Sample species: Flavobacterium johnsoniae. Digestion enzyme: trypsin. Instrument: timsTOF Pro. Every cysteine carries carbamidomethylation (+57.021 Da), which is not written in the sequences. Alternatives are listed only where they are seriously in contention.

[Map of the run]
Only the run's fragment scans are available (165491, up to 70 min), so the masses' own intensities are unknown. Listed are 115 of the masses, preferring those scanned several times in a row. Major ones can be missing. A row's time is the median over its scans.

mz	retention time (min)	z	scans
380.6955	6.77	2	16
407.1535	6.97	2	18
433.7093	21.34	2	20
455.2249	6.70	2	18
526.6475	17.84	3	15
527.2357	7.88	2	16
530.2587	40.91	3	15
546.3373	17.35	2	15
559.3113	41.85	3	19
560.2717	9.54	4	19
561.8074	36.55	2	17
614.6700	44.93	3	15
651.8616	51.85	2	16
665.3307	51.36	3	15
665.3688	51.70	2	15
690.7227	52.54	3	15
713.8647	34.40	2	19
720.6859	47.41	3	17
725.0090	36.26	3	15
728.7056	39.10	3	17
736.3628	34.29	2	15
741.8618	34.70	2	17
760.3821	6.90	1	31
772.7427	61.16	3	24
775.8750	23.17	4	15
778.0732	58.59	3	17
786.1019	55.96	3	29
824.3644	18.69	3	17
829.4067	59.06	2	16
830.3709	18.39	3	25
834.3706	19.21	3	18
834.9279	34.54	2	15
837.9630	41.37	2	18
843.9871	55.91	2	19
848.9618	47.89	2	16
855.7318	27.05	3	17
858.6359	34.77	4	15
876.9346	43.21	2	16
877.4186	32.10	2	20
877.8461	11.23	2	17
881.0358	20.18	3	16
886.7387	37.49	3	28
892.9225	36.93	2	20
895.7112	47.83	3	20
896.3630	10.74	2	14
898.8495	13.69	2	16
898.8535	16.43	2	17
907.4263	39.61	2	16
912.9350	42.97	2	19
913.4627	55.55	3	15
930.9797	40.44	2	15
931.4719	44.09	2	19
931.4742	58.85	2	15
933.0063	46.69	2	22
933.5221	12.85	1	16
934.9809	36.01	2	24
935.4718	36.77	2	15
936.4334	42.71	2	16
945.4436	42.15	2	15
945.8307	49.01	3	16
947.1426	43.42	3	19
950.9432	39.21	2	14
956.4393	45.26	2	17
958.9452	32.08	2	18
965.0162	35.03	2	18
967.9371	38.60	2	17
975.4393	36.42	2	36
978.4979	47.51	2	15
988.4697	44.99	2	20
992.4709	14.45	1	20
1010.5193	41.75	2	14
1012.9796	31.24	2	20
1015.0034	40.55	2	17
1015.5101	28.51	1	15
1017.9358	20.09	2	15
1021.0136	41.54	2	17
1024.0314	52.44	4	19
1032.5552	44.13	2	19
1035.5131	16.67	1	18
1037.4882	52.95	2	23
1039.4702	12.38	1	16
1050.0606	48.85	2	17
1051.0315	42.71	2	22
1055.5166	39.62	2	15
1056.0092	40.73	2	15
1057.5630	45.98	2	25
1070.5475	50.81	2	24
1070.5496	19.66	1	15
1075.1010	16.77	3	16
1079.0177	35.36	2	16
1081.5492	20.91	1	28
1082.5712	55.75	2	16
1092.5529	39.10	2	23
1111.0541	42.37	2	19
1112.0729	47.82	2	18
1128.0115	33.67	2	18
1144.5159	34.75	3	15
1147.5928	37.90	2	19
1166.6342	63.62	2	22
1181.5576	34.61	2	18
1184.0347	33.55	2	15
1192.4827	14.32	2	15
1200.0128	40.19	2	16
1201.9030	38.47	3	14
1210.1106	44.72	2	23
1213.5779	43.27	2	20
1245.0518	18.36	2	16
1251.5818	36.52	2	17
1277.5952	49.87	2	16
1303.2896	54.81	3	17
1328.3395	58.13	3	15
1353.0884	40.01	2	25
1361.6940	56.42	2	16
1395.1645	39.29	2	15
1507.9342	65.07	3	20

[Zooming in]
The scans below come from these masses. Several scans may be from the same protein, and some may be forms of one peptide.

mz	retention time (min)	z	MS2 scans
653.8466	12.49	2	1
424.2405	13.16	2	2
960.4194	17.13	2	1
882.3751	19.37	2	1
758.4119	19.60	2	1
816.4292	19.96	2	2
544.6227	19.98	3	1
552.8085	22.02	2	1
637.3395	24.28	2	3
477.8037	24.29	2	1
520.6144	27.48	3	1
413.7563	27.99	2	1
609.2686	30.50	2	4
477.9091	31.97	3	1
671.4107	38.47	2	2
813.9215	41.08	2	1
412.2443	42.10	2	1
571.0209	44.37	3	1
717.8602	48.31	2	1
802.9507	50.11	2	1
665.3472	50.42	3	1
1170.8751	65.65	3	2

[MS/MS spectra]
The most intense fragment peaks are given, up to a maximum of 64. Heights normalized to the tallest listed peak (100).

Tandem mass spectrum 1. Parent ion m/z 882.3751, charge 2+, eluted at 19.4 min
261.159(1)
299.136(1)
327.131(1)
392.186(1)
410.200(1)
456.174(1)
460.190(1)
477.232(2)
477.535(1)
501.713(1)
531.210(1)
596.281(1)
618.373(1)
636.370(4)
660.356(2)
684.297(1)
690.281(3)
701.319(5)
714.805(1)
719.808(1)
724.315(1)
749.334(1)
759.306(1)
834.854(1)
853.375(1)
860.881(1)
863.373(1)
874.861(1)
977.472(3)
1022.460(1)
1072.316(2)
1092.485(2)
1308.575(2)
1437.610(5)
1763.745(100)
Best candidate: YYESEDYISHTDNK - 99%
Assignments: {"261.159": "y2", "477.232": "y4", "701.319": "y6", "977.472": "y8", "1092.485": "y9", "1308.575": "y11", "1437.610": "y12", "327.131": "b2", "456.174": "b3", "596.281": "y5-H2O", "684.297": "y6-NH3", "299.136": "a2", "1763.745": "parent"}

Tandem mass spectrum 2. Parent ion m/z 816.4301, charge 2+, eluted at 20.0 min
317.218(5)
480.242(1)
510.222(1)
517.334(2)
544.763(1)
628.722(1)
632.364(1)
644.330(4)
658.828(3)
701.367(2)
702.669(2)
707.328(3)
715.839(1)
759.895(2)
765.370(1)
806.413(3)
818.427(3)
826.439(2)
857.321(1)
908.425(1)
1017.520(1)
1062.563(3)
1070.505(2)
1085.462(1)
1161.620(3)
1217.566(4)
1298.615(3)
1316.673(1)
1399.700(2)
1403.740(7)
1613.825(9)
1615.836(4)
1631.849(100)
Best candidate: LDNQVHVGHDTVIGK - 99%
Assignments: {"317.218": "y3", "517.334": "y5", "632.364": "y6", "826.439": "y8", "1062.563": "y10", "1161.620": "y11", "1403.740": "y13", "759.895": "y14²⁺", "806.413": "b7", "1298.615": "b12-NH3", "1631.849": "parent"}

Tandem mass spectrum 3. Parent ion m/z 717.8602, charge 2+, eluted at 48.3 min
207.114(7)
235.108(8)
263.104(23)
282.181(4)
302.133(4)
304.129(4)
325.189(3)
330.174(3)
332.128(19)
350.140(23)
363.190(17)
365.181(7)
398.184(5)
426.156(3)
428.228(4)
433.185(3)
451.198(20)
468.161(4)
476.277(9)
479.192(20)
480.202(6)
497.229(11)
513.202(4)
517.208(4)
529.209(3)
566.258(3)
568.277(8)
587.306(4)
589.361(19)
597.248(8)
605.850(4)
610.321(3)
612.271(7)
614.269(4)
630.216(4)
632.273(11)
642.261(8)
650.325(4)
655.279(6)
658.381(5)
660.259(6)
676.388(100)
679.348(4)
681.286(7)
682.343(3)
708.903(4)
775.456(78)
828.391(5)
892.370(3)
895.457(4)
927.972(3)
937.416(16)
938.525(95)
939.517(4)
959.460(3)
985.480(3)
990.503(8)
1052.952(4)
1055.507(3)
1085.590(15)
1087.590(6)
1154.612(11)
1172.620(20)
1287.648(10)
Best candidate: FDSFYVSLLSEK - 99%
Assignments: {"363.190": "y3", "476.277": "y4", "589.361": "y5", "676.388": "y6", "775.456": "y7", "938.525": "y8", "1085.590": "y9", "1172.620": "y10", "1287.648": "y11", "263.104": "b2", "350.140": "b3", "660.259": "b5", "959.460": "b8", "658.381": "y6-H2O", "1154.612": "y10-H2O", "332.128": "b3-H2O", "479.192": "b4-H2O", "642.261": "b5-H2O", "235.108": "a2", "632.273": "a5", "513.202": "internal-DSFY"}

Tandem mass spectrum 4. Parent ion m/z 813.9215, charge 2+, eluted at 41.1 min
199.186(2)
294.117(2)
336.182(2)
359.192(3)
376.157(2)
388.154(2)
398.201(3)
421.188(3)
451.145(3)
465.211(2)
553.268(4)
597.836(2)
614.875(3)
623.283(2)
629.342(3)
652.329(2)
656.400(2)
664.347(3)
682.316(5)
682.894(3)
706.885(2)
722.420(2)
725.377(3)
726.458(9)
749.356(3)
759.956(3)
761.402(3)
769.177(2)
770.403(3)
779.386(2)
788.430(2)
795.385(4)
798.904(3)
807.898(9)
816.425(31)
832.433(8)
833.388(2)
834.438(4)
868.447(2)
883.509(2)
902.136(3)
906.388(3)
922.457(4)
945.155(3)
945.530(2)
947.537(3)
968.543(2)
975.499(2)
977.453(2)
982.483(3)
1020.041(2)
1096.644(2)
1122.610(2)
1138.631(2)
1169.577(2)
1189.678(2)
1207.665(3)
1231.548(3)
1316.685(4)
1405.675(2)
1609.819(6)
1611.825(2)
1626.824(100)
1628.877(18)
Best candidate: SHSLQEIANLLNCK - 90%
Assignments: {"421.188": "y3", "761.402": "y6", "832.433": "y7", "945.530": "y8", "770.403": "y13²⁺", "553.268": "b5", "682.316": "b6", "795.385": "b7", "398.201": "b7²⁺", "294.117": "b3-H2O", "652.329": "b12-NH3²⁺", "1626.824": "parent"}

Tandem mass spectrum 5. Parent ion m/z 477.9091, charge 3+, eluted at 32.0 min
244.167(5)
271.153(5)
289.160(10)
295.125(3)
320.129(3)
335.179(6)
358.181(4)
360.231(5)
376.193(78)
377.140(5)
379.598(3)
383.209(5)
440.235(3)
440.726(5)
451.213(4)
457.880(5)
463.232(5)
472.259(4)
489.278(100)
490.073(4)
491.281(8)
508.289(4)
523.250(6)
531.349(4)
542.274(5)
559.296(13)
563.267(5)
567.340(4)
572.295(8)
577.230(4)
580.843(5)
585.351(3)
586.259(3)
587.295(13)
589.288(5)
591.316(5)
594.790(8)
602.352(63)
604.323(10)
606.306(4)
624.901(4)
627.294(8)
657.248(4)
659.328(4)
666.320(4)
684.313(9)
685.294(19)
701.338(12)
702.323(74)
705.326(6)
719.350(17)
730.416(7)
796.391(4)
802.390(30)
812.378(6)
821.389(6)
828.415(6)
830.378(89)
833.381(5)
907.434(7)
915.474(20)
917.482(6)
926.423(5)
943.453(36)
Best candidate: RPEGFDQLISGGR - 90%
Assignments: {"289.160": "y3", "376.193": "y4", "489.278": "y5", "602.352": "y6", "730.416": "y7", "383.209": "b3", "587.295": "b5", "702.323": "b6", "830.378": "b7", "943.453": "b8", "572.295": "b10²⁺", "271.153": "y3-H2O", "358.181": "y4-H2O", "472.259": "y5-NH3", "828.415": "y8-NH3", "684.313": "b6-H2O", "685.294": "b6-NH3", "812.378": "b7-H2O", "926.423": "b8-NH3", "463.232": "b8-H2O²⁺", "559.296": "a5"}

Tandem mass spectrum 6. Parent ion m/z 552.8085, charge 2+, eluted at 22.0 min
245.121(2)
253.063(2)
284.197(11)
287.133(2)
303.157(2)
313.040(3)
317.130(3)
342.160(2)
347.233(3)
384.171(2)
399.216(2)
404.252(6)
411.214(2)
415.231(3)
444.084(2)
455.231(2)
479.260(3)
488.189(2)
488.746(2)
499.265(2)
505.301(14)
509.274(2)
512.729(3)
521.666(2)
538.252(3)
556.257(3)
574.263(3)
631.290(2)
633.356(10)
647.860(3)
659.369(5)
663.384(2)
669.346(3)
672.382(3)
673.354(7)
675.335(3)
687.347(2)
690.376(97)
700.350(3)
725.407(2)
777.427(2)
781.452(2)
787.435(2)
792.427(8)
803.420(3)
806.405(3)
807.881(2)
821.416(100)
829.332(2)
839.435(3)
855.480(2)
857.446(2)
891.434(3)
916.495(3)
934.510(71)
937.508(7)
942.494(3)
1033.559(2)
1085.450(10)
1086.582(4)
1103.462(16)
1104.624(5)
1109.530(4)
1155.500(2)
Best candidate: AVIMGQTGVTK - 99%
Assignments: {"347.233": "y3", "404.252": "y4", "505.301": "y5", "633.356": "y6", "690.376": "y7", "821.416": "y8", "411.214": "y8²⁺", "934.510": "y9", "1033.559": "y10", "284.197": "b3", "415.231": "b4", "857.446": "b9", "673.354": "y7-NH3", "803.420": "y8-H2O", "916.495": "y9-H2O", "839.435": "b9-H2O", "287.133": "internal-GQT", "317.130": "internal-MGQ"}

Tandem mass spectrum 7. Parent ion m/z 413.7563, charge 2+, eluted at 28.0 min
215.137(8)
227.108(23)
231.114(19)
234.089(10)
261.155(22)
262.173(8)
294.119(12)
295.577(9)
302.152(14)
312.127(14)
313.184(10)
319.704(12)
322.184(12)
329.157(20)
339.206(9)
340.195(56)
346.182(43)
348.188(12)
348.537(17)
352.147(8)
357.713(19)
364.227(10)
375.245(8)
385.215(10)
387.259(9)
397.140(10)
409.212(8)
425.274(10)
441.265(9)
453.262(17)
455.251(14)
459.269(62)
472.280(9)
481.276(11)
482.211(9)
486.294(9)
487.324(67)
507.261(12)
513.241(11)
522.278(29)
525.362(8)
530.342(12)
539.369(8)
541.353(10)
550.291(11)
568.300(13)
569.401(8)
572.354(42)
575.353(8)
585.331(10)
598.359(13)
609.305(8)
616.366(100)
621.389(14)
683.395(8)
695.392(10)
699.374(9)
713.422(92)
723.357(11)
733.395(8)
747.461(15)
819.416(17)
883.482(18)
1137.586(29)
Best candidate: IPEILNK - 90%
Assignments: {"261.155": "y2", "487.324": "y4", "616.366": "y5", "713.422": "y6", "598.359": "y5-H2O"}

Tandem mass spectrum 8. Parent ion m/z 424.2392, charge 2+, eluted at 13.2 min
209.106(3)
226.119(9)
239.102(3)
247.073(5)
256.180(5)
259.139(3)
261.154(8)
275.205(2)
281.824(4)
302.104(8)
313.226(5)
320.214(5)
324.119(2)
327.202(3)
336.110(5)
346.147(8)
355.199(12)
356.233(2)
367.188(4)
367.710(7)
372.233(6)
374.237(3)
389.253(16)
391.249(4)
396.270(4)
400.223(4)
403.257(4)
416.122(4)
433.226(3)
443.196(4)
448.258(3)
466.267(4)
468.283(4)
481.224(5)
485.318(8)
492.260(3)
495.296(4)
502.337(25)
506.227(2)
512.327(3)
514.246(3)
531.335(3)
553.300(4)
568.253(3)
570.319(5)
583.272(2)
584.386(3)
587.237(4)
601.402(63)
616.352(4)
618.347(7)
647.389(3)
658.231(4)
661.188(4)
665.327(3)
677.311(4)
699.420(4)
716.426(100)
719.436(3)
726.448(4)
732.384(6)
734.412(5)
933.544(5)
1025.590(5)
Best candidate: MDVLNKK - 99%
Assignments: {"275.205": "y2", "389.253": "y3", "502.337": "y4", "601.402": "y5", "716.426": "y6", "247.073": "b2", "346.147": "b3", "584.386": "y5-NH3", "327.202": "internal-VLN"}

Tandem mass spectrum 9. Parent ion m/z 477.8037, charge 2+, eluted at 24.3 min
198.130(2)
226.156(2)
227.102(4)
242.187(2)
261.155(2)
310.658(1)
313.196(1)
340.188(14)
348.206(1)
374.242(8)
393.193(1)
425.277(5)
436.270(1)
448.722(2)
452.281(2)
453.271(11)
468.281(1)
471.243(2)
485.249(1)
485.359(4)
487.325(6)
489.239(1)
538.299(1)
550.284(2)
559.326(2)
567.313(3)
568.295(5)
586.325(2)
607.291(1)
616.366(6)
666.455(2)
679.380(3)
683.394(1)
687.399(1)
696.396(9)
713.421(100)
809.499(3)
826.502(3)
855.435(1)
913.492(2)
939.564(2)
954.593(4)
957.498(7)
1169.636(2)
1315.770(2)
Compared with scan 7, this peptide measures about 128.09 Da heavier. Shared peaks include scan 7's y2, y4, y5 and y6.
Best candidate: KIPEILNK - 99%
Assignments: {"261.155": "y2", "374.242": "y3", "487.325": "y4", "616.366": "y5", "713.421": "y6", "826.502": "y7", "242.187": "b2", "468.281": "b4", "696.396": "y6-NH3", "348.206": "y6-H2O²⁺", "954.593": "parent", "227.102": "internal-PE", "340.188": "internal-IPE", "453.271": "internal-IPEI", "567.313": "internal-PEILN"}

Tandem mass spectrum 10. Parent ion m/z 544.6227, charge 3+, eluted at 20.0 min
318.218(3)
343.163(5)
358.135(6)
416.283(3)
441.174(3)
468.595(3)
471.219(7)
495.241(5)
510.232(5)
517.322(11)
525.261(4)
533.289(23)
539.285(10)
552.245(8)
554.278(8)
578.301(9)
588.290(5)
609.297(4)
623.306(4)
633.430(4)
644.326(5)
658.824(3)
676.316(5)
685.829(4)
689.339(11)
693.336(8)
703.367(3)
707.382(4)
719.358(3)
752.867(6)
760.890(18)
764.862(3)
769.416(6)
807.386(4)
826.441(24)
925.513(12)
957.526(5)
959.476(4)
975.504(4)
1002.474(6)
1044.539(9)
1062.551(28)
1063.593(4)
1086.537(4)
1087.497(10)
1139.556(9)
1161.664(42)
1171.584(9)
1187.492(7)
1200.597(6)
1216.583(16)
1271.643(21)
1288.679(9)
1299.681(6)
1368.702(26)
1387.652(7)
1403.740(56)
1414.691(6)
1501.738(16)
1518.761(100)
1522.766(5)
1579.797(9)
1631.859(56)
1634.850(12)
The same neutral mass as scan 2, at another charge and at about the same time. Shared peaks include scan 2's y8, y10 and y13.
Best candidate: LDNQVHVGHDTVIGK - 99%
Assignments: {"416.283": "y4", "769.416": "y7", "826.441": "y8", "925.513": "y9", "1062.551": "y10", "1403.740": "y13", "1518.761": "y14", "343.163": "b3", "471.219": "b4", "1216.583": "b11", "1044.539": "y10-H2O", "1501.738": "y14-NH3", "689.339": "b6-H2O", "358.135": "internal-DNQ"}

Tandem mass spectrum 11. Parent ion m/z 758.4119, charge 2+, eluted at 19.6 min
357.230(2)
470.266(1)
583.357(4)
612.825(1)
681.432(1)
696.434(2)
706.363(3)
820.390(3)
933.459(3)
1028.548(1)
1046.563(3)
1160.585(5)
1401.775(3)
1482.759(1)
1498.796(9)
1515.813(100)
Best candidate: NKLNLINSEQSQK - 90%
Assignments: {"820.390": "y7", "933.459": "y8", "1046.563": "y9", "1160.585": "y10", "1401.775": "y12", "470.266": "b4", "583.357": "b5", "696.434": "b6", "1028.548": "y9-H2O", "612.825": "b11-NH3²⁺", "1515.813": "parent"}

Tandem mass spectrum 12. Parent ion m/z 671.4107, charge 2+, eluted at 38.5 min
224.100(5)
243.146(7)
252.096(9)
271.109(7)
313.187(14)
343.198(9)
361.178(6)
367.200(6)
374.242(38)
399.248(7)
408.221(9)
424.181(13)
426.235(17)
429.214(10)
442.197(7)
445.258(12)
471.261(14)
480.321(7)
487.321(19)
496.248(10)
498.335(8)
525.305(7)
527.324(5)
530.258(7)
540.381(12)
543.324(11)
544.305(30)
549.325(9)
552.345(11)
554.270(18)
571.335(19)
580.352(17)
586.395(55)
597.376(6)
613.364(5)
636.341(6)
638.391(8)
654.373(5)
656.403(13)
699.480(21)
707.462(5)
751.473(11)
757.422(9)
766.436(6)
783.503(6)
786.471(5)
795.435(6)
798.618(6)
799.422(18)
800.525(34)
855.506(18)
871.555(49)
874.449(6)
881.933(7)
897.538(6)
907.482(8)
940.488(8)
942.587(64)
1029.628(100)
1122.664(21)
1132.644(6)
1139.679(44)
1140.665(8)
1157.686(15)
Best candidate: ALQSAATIVLINK - 99%
Assignments: {"374.242": "y3", "487.321": "y4", "586.395": "y5", "699.480": "y6", "800.525": "y7", "871.555": "y8", "942.587": "y9", "1029.628": "y10", "1157.686": "y11", "313.187": "b3", "471.261": "b5", "855.506": "b9", "243.146": "y2-H2O", "783.503": "y7-NH3", "1139.679": "y11-H2O", "1140.665": "y11-NH3"}

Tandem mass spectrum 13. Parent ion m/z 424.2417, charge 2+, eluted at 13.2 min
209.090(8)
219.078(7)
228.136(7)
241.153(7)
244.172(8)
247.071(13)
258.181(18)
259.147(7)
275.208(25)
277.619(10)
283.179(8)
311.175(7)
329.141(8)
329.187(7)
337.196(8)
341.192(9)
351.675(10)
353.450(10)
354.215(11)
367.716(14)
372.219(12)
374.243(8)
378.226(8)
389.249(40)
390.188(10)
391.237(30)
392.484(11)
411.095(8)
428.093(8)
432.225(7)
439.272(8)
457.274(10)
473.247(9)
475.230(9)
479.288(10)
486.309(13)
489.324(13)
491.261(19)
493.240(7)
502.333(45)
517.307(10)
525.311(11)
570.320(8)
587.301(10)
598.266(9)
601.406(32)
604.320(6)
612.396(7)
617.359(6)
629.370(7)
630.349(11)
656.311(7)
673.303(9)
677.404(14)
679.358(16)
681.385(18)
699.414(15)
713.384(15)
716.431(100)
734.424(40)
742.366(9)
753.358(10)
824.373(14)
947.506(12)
The same precursor as scan 8 and at about the same time. Recurring here: scan 8's b2, y2, y3, y4, y5 and y6.
Best candidate: MDVLNKK - 99%
Assignments: {"275.208": "y2", "389.249": "y3", "502.333": "y4", "601.406": "y5", "716.431": "y6", "247.071": "b2", "258.181": "y2-NH3", "372.219": "y3-NH3", "699.414": "y6-NH3", "219.078": "a2"}

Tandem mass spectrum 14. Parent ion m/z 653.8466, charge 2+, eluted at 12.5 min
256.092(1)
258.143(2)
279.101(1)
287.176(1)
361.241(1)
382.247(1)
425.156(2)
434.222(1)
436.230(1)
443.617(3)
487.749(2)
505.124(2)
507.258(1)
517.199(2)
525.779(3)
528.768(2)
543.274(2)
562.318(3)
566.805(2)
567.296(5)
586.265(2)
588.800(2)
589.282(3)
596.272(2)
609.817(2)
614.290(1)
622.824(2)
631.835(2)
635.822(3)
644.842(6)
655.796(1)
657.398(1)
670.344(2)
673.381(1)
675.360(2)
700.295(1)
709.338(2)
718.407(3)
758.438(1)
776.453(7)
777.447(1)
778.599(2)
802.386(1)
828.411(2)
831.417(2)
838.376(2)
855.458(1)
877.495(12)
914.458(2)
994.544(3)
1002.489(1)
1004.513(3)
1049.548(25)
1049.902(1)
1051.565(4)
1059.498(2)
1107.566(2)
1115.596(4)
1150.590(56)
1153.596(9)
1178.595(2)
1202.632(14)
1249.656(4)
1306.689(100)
Best candidate: GVTGDTTIKEGTK - 99%
Assignments: {"434.222": "y4", "562.318": "y5", "776.453": "y7", "877.495": "y8", "1049.548": "y10", "1150.590": "y11", "1249.656": "y12", "258.143": "b3", "758.438": "y7-H2O", "855.458": "b9-H2O", "644.842": "parent-H2O²⁺"}

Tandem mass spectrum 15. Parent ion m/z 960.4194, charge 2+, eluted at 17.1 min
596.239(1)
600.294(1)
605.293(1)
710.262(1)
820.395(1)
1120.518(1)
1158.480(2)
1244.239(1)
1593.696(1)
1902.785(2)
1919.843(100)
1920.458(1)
Best candidate: YYESEDYISHTDNKR - 60%
Assignments: {"1593.696": "y13", "1919.843": "parent"}

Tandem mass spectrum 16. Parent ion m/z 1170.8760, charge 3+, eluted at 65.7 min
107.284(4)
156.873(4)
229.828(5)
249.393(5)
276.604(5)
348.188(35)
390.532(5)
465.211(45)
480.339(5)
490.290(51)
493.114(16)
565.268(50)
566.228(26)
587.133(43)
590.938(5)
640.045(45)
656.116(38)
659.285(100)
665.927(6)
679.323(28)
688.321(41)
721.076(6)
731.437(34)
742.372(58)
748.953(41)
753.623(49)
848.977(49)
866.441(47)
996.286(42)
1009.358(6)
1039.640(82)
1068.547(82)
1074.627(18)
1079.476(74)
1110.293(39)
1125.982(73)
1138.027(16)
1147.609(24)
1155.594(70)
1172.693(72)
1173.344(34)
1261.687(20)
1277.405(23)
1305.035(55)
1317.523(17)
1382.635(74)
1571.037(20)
Best candidate: unknown

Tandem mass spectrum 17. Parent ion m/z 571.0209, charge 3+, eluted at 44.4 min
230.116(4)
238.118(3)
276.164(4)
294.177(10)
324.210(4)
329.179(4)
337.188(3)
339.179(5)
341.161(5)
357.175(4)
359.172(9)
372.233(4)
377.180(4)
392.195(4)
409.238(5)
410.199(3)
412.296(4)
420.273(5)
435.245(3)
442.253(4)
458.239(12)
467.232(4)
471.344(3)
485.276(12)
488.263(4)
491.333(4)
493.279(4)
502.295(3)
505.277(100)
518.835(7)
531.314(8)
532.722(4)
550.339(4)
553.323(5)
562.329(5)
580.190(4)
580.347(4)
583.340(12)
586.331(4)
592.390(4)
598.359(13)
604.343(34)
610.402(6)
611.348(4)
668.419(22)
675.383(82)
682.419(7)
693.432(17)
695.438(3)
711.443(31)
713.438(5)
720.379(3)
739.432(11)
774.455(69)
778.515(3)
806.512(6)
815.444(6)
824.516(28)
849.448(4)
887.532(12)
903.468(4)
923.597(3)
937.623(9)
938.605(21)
Best candidate: LLKPTGTLIVAVPNFK - 99%
Assignments: {"294.177": "y2", "505.277": "y4", "604.343": "y5", "675.383": "y6", "774.455": "y7", "887.532": "y8", "610.402": "b6", "711.443": "b7", "824.516": "b8", "937.623": "b9", "518.835": "b10²⁺", "592.390": "b6-H2O", "693.432": "b7-H2O", "806.512": "b8-H2O", "357.175": "internal-PTGT", "359.172": "internal-PNF", "458.239": "internal-VPNF"}

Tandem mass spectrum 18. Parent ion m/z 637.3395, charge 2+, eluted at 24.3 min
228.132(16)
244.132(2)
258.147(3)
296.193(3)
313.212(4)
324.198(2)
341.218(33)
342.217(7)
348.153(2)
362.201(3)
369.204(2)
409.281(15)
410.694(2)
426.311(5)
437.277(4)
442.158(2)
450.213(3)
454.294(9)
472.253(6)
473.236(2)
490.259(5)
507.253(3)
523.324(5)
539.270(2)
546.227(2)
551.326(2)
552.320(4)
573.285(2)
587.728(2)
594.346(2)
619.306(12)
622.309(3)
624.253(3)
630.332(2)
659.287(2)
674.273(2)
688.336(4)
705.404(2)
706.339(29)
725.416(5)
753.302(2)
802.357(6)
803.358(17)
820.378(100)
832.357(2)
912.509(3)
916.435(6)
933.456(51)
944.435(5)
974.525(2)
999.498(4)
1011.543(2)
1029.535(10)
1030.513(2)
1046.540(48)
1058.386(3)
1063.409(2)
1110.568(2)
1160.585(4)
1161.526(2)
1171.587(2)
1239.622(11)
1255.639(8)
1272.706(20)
Against scan 11, this peptide measures about 242.14 Da lighter. Shared peaks include scan 11's y7, y8, y9 and y10. Moved by the same mass: that scan's b5 to 341.218 (b3 here), b6 to 454.294 (b4 here).
Best candidate: LNLINSEQSQK - 99%
Assignments: {"362.201": "y3", "490.259": "y4", "619.306": "y5", "706.339": "y6", "820.378": "y7", "410.694": "y7²⁺", "933.456": "y8", "1046.540": "y9", "1160.585": "y10", "228.132": "b2", "341.218": "b3", "454.294": "b4", "999.498": "b9", "258.147": "y2-NH3", "472.253": "y4-H2O", "473.236": "y4-NH3", "688.336": "y6-H2O", "802.357": "y7-H2O", "803.358": "y7-NH3", "916.435": "y8-NH3", "1029.535": "y9-NH3", "324.198": "b3-NH3", "437.277": "b4-NH3", "551.326": "b5-NH3"}

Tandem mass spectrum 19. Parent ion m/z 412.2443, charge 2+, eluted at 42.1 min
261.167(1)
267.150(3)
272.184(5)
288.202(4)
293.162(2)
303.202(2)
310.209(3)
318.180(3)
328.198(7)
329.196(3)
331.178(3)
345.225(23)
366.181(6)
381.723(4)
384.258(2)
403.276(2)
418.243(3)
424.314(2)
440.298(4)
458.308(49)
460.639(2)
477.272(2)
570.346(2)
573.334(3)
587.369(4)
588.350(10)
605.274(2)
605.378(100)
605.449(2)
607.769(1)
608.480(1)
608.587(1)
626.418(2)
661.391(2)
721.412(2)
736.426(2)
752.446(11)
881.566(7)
Best candidate: AFFIGLR - 99%
Assignments: {"288.202": "y2", "345.225": "y3", "458.308": "y4", "605.378": "y5", "752.446": "y6", "366.181": "b3", "328.198": "y3-NH3", "440.298": "y4-H2O", "588.350": "y5-NH3", "318.180": "internal-FIG"}

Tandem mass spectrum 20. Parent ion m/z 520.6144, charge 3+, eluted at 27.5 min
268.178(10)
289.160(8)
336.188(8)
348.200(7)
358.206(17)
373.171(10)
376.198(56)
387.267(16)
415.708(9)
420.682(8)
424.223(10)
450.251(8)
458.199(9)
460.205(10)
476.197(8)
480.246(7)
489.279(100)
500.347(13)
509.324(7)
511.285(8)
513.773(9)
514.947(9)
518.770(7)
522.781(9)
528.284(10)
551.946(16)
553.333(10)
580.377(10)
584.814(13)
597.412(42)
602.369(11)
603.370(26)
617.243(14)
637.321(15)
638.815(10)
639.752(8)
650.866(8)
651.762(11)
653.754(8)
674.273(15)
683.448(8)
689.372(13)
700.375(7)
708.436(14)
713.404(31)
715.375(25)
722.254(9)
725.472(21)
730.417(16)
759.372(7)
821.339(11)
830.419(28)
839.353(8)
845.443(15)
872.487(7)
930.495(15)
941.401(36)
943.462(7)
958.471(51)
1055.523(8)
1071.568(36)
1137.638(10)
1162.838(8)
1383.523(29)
Against scan 5, the neutral mass is about 128.12 Da heavier. Shared peaks include that scan's y3, y4, y5 and y7. Shifted by that mass: that scan's b8 to 1071.568 (b9 here).
Best candidate: KRPEGFDQLISGGR - 90%
Assignments: {"289.160": "y3", "376.198": "y4", "489.279": "y5", "602.369": "y6", "730.417": "y7", "845.443": "y8", "715.375": "b6", "830.419": "b7", "415.708": "b7²⁺", "958.471": "b8", "1071.568": "b9", "713.404": "y7-NH3", "268.178": "b2-NH3", "514.947": "parent-NH3³⁺", "674.273": "internal-PEGFDQ"}

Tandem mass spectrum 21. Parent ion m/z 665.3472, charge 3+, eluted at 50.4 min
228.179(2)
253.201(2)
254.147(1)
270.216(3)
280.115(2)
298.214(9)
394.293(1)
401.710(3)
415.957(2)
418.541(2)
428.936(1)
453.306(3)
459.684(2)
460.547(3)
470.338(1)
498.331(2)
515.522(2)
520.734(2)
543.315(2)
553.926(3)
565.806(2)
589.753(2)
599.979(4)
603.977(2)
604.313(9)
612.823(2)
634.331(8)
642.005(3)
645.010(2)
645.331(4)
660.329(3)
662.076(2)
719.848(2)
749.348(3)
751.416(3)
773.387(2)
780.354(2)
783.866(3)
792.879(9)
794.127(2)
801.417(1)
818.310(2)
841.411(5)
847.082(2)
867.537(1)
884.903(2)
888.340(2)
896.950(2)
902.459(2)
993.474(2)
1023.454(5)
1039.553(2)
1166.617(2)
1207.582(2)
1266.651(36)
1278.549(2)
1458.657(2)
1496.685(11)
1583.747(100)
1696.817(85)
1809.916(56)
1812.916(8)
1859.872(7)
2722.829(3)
Best candidate: ALLISDDPFRDFNTLTR - 90%
Assignments: {"751.416": "y6", "1266.651": "y10", "1496.685": "y12", "1583.747": "y13", "1696.817": "y14", "1809.916": "y15", "603.977": "y15³⁺", "298.214": "b3", "498.331": "b5", "783.866": "y13-NH3²⁺", "896.950": "y15-NH3²⁺", "270.216": "a3", "470.338": "a5"}

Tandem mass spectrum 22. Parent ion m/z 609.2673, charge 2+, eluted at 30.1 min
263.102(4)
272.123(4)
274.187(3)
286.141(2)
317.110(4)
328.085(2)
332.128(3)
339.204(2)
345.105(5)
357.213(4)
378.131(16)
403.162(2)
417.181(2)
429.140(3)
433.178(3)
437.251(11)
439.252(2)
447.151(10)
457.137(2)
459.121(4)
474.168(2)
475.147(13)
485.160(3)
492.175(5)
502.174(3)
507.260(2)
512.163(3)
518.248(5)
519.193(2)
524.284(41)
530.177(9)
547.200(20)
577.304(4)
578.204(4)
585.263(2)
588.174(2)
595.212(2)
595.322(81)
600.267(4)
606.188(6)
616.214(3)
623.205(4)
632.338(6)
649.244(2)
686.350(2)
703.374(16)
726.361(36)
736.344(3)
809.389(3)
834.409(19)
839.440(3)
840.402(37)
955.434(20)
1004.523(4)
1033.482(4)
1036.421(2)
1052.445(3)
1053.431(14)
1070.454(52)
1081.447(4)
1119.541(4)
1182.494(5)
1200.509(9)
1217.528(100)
Best candidate: unassigned
Seems to contain ions of: FNDNMASYVR (2+, m/z 608.77): y2 274.187, y3 437.251, y4 524.284, y5 595.322, y6 726.361, y7 840.402, y8 955.434

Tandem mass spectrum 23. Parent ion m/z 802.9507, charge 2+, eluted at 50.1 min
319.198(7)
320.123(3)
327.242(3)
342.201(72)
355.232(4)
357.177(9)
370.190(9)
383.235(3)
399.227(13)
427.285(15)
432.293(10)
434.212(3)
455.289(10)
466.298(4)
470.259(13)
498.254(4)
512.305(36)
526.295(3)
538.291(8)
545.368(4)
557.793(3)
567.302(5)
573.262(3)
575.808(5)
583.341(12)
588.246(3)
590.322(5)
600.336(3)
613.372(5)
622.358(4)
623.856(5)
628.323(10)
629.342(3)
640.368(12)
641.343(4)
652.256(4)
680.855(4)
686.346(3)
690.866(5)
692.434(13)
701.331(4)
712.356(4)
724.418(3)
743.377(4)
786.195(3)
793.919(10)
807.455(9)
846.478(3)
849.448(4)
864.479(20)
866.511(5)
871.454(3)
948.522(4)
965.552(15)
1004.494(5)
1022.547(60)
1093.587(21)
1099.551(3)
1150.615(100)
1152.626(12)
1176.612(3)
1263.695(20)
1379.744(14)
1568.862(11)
Best candidate: ILDIGAGTGDFLLTAK - 99%
Assignments: {"319.198": "y3", "545.368": "y5", "692.434": "y6", "807.455": "y7", "864.479": "y8", "1022.547": "y10", "1093.587": "y11", "1150.615": "y12", "575.808": "y12²⁺", "1263.695": "y13", "342.201": "b3", "455.289": "b4", "512.305": "b5", "583.341": "b6", "640.368": "b7", "846.478": "y8-H2O", "948.522": "y9-NH3", "538.291": "y11-H2O²⁺", "567.302": "y12-NH3²⁺", "680.855": "y14-H2O²⁺", "622.358": "b7-H2O", "320.123": "internal-GDF", "357.177": "internal-DIGA"}

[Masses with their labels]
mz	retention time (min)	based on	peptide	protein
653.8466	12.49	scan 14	GVTGDTTIKEGTK	UDP-3-O-[3-hydroxymyristoyl] glucosamine N-acyltransferase (A0A1M5SPS5)
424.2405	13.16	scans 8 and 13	MDVLNKK	Methyltransferase domain-containing protein (A0A1M5RKL3)
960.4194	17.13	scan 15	YYESEDYISHTDNKR (uncertain)	Methyltransferase domain-containing protein (A0A1M5RKL3), if the peptide is right
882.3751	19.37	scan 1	YYESEDYISHTDNK	Methyltransferase domain-containing protein (A0A1M5RKL3)
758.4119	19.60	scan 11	NKLNLINSEQSQK	Methyltransferase domain-containing protein (A0A1M5RKL3)
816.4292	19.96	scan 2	LDNQVHVGHDTVIGK	UDP-3-O-[3-hydroxymyristoyl] glucosamine N-acyltransferase (A0A1M5SPS5)
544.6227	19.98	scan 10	LDNQVHVGHDTVIGK	UDP-3-O-[3-hydroxymyristoyl] glucosamine N-acyltransferase (A0A1M5SPS5)
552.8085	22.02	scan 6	AVIMGQTGVTK	UDP-3-O-[3-hydroxymyristoyl] glucosamine N-acyltransferase (A0A1M5SPS5)
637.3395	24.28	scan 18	LNLINSEQSQK	Methyltransferase domain-containing protein (A0A1M5RKL3)
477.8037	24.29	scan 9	KIPEILNK	UDP-3-O-[3-hydroxymyristoyl] glucosamine N-acyltransferase (A0A1M5SPS5)
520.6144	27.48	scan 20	KRPEGFDQLISGGR	UDP-3-O-[3-hydroxymyristoyl] glucosamine N-acyltransferase (A0A1M5SPS5)
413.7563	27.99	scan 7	IPEILNK	UDP-3-O-[3-hydroxymyristoyl] glucosamine N-acyltransferase (A0A1M5SPS5)
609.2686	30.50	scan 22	unlabelled	-
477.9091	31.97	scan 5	RPEGFDQLISGGR	UDP-3-O-[3-hydroxymyristoyl] glucosamine N-acyltransferase (A0A1M5SPS5)
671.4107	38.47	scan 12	ALQSAATIVLINK	UDP-3-O-[3-hydroxymyristoyl] glucosamine N-acyltransferase (A0A1M5SPS5)
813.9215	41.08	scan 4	SHSLQEIANLLNCK	UDP-3-O-[3-hydroxymyristoyl] glucosamine N-acyltransferase (A0A1M5SPS5)
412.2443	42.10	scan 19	AFFIGLR	Methyltransferase domain-containing protein (A0A1M5RKL3)
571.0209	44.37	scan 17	LLKPTGTLIVAVPNFK	Methyltransferase domain-containing protein (A0A1M5RKL3)
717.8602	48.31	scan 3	FDSFYVSLLSEK	Methyltransferase domain-containing protein (A0A1M5RKL3)
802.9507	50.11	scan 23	ILDIGAGTGDFLLTAK	Methyltransferase domain-containing protein (A0A1M5RKL3)
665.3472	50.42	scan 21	ALLISDDPFRDFNTLTR	UDP-3-O-[3-hydroxymyristoyl] glucosamine N-acyltransferase (A0A1M5SPS5)
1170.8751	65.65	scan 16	unlabelled	-

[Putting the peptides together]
- Scans 1, 3, 8, 11, 13, 17, 18, 19 and 23: 8 peptides of Methyltransferase domain-containing protein (SAMN05444388_108180, A0A1M5RKL3). These scans cover residues 1-7, 47-60, 78-90, 93-108, 171-186, 233-244 and 255-261 of its 282 residues. Scan 15 may belong here too.
- Scans 2, 4, 5, 6, 7, 9, 10, 12, 14, 20 and 21: 10 peptides of UDP-3-O-[3-hydroxymyristoyl] glucosamine N-acyltransferase (SAMN05444388_11084, A0A1M5SPS5). These scans cover residues 6-19, 54-66, 75-91, 166-179, 197-224, 262-272 and 300-307 of its 309 residues.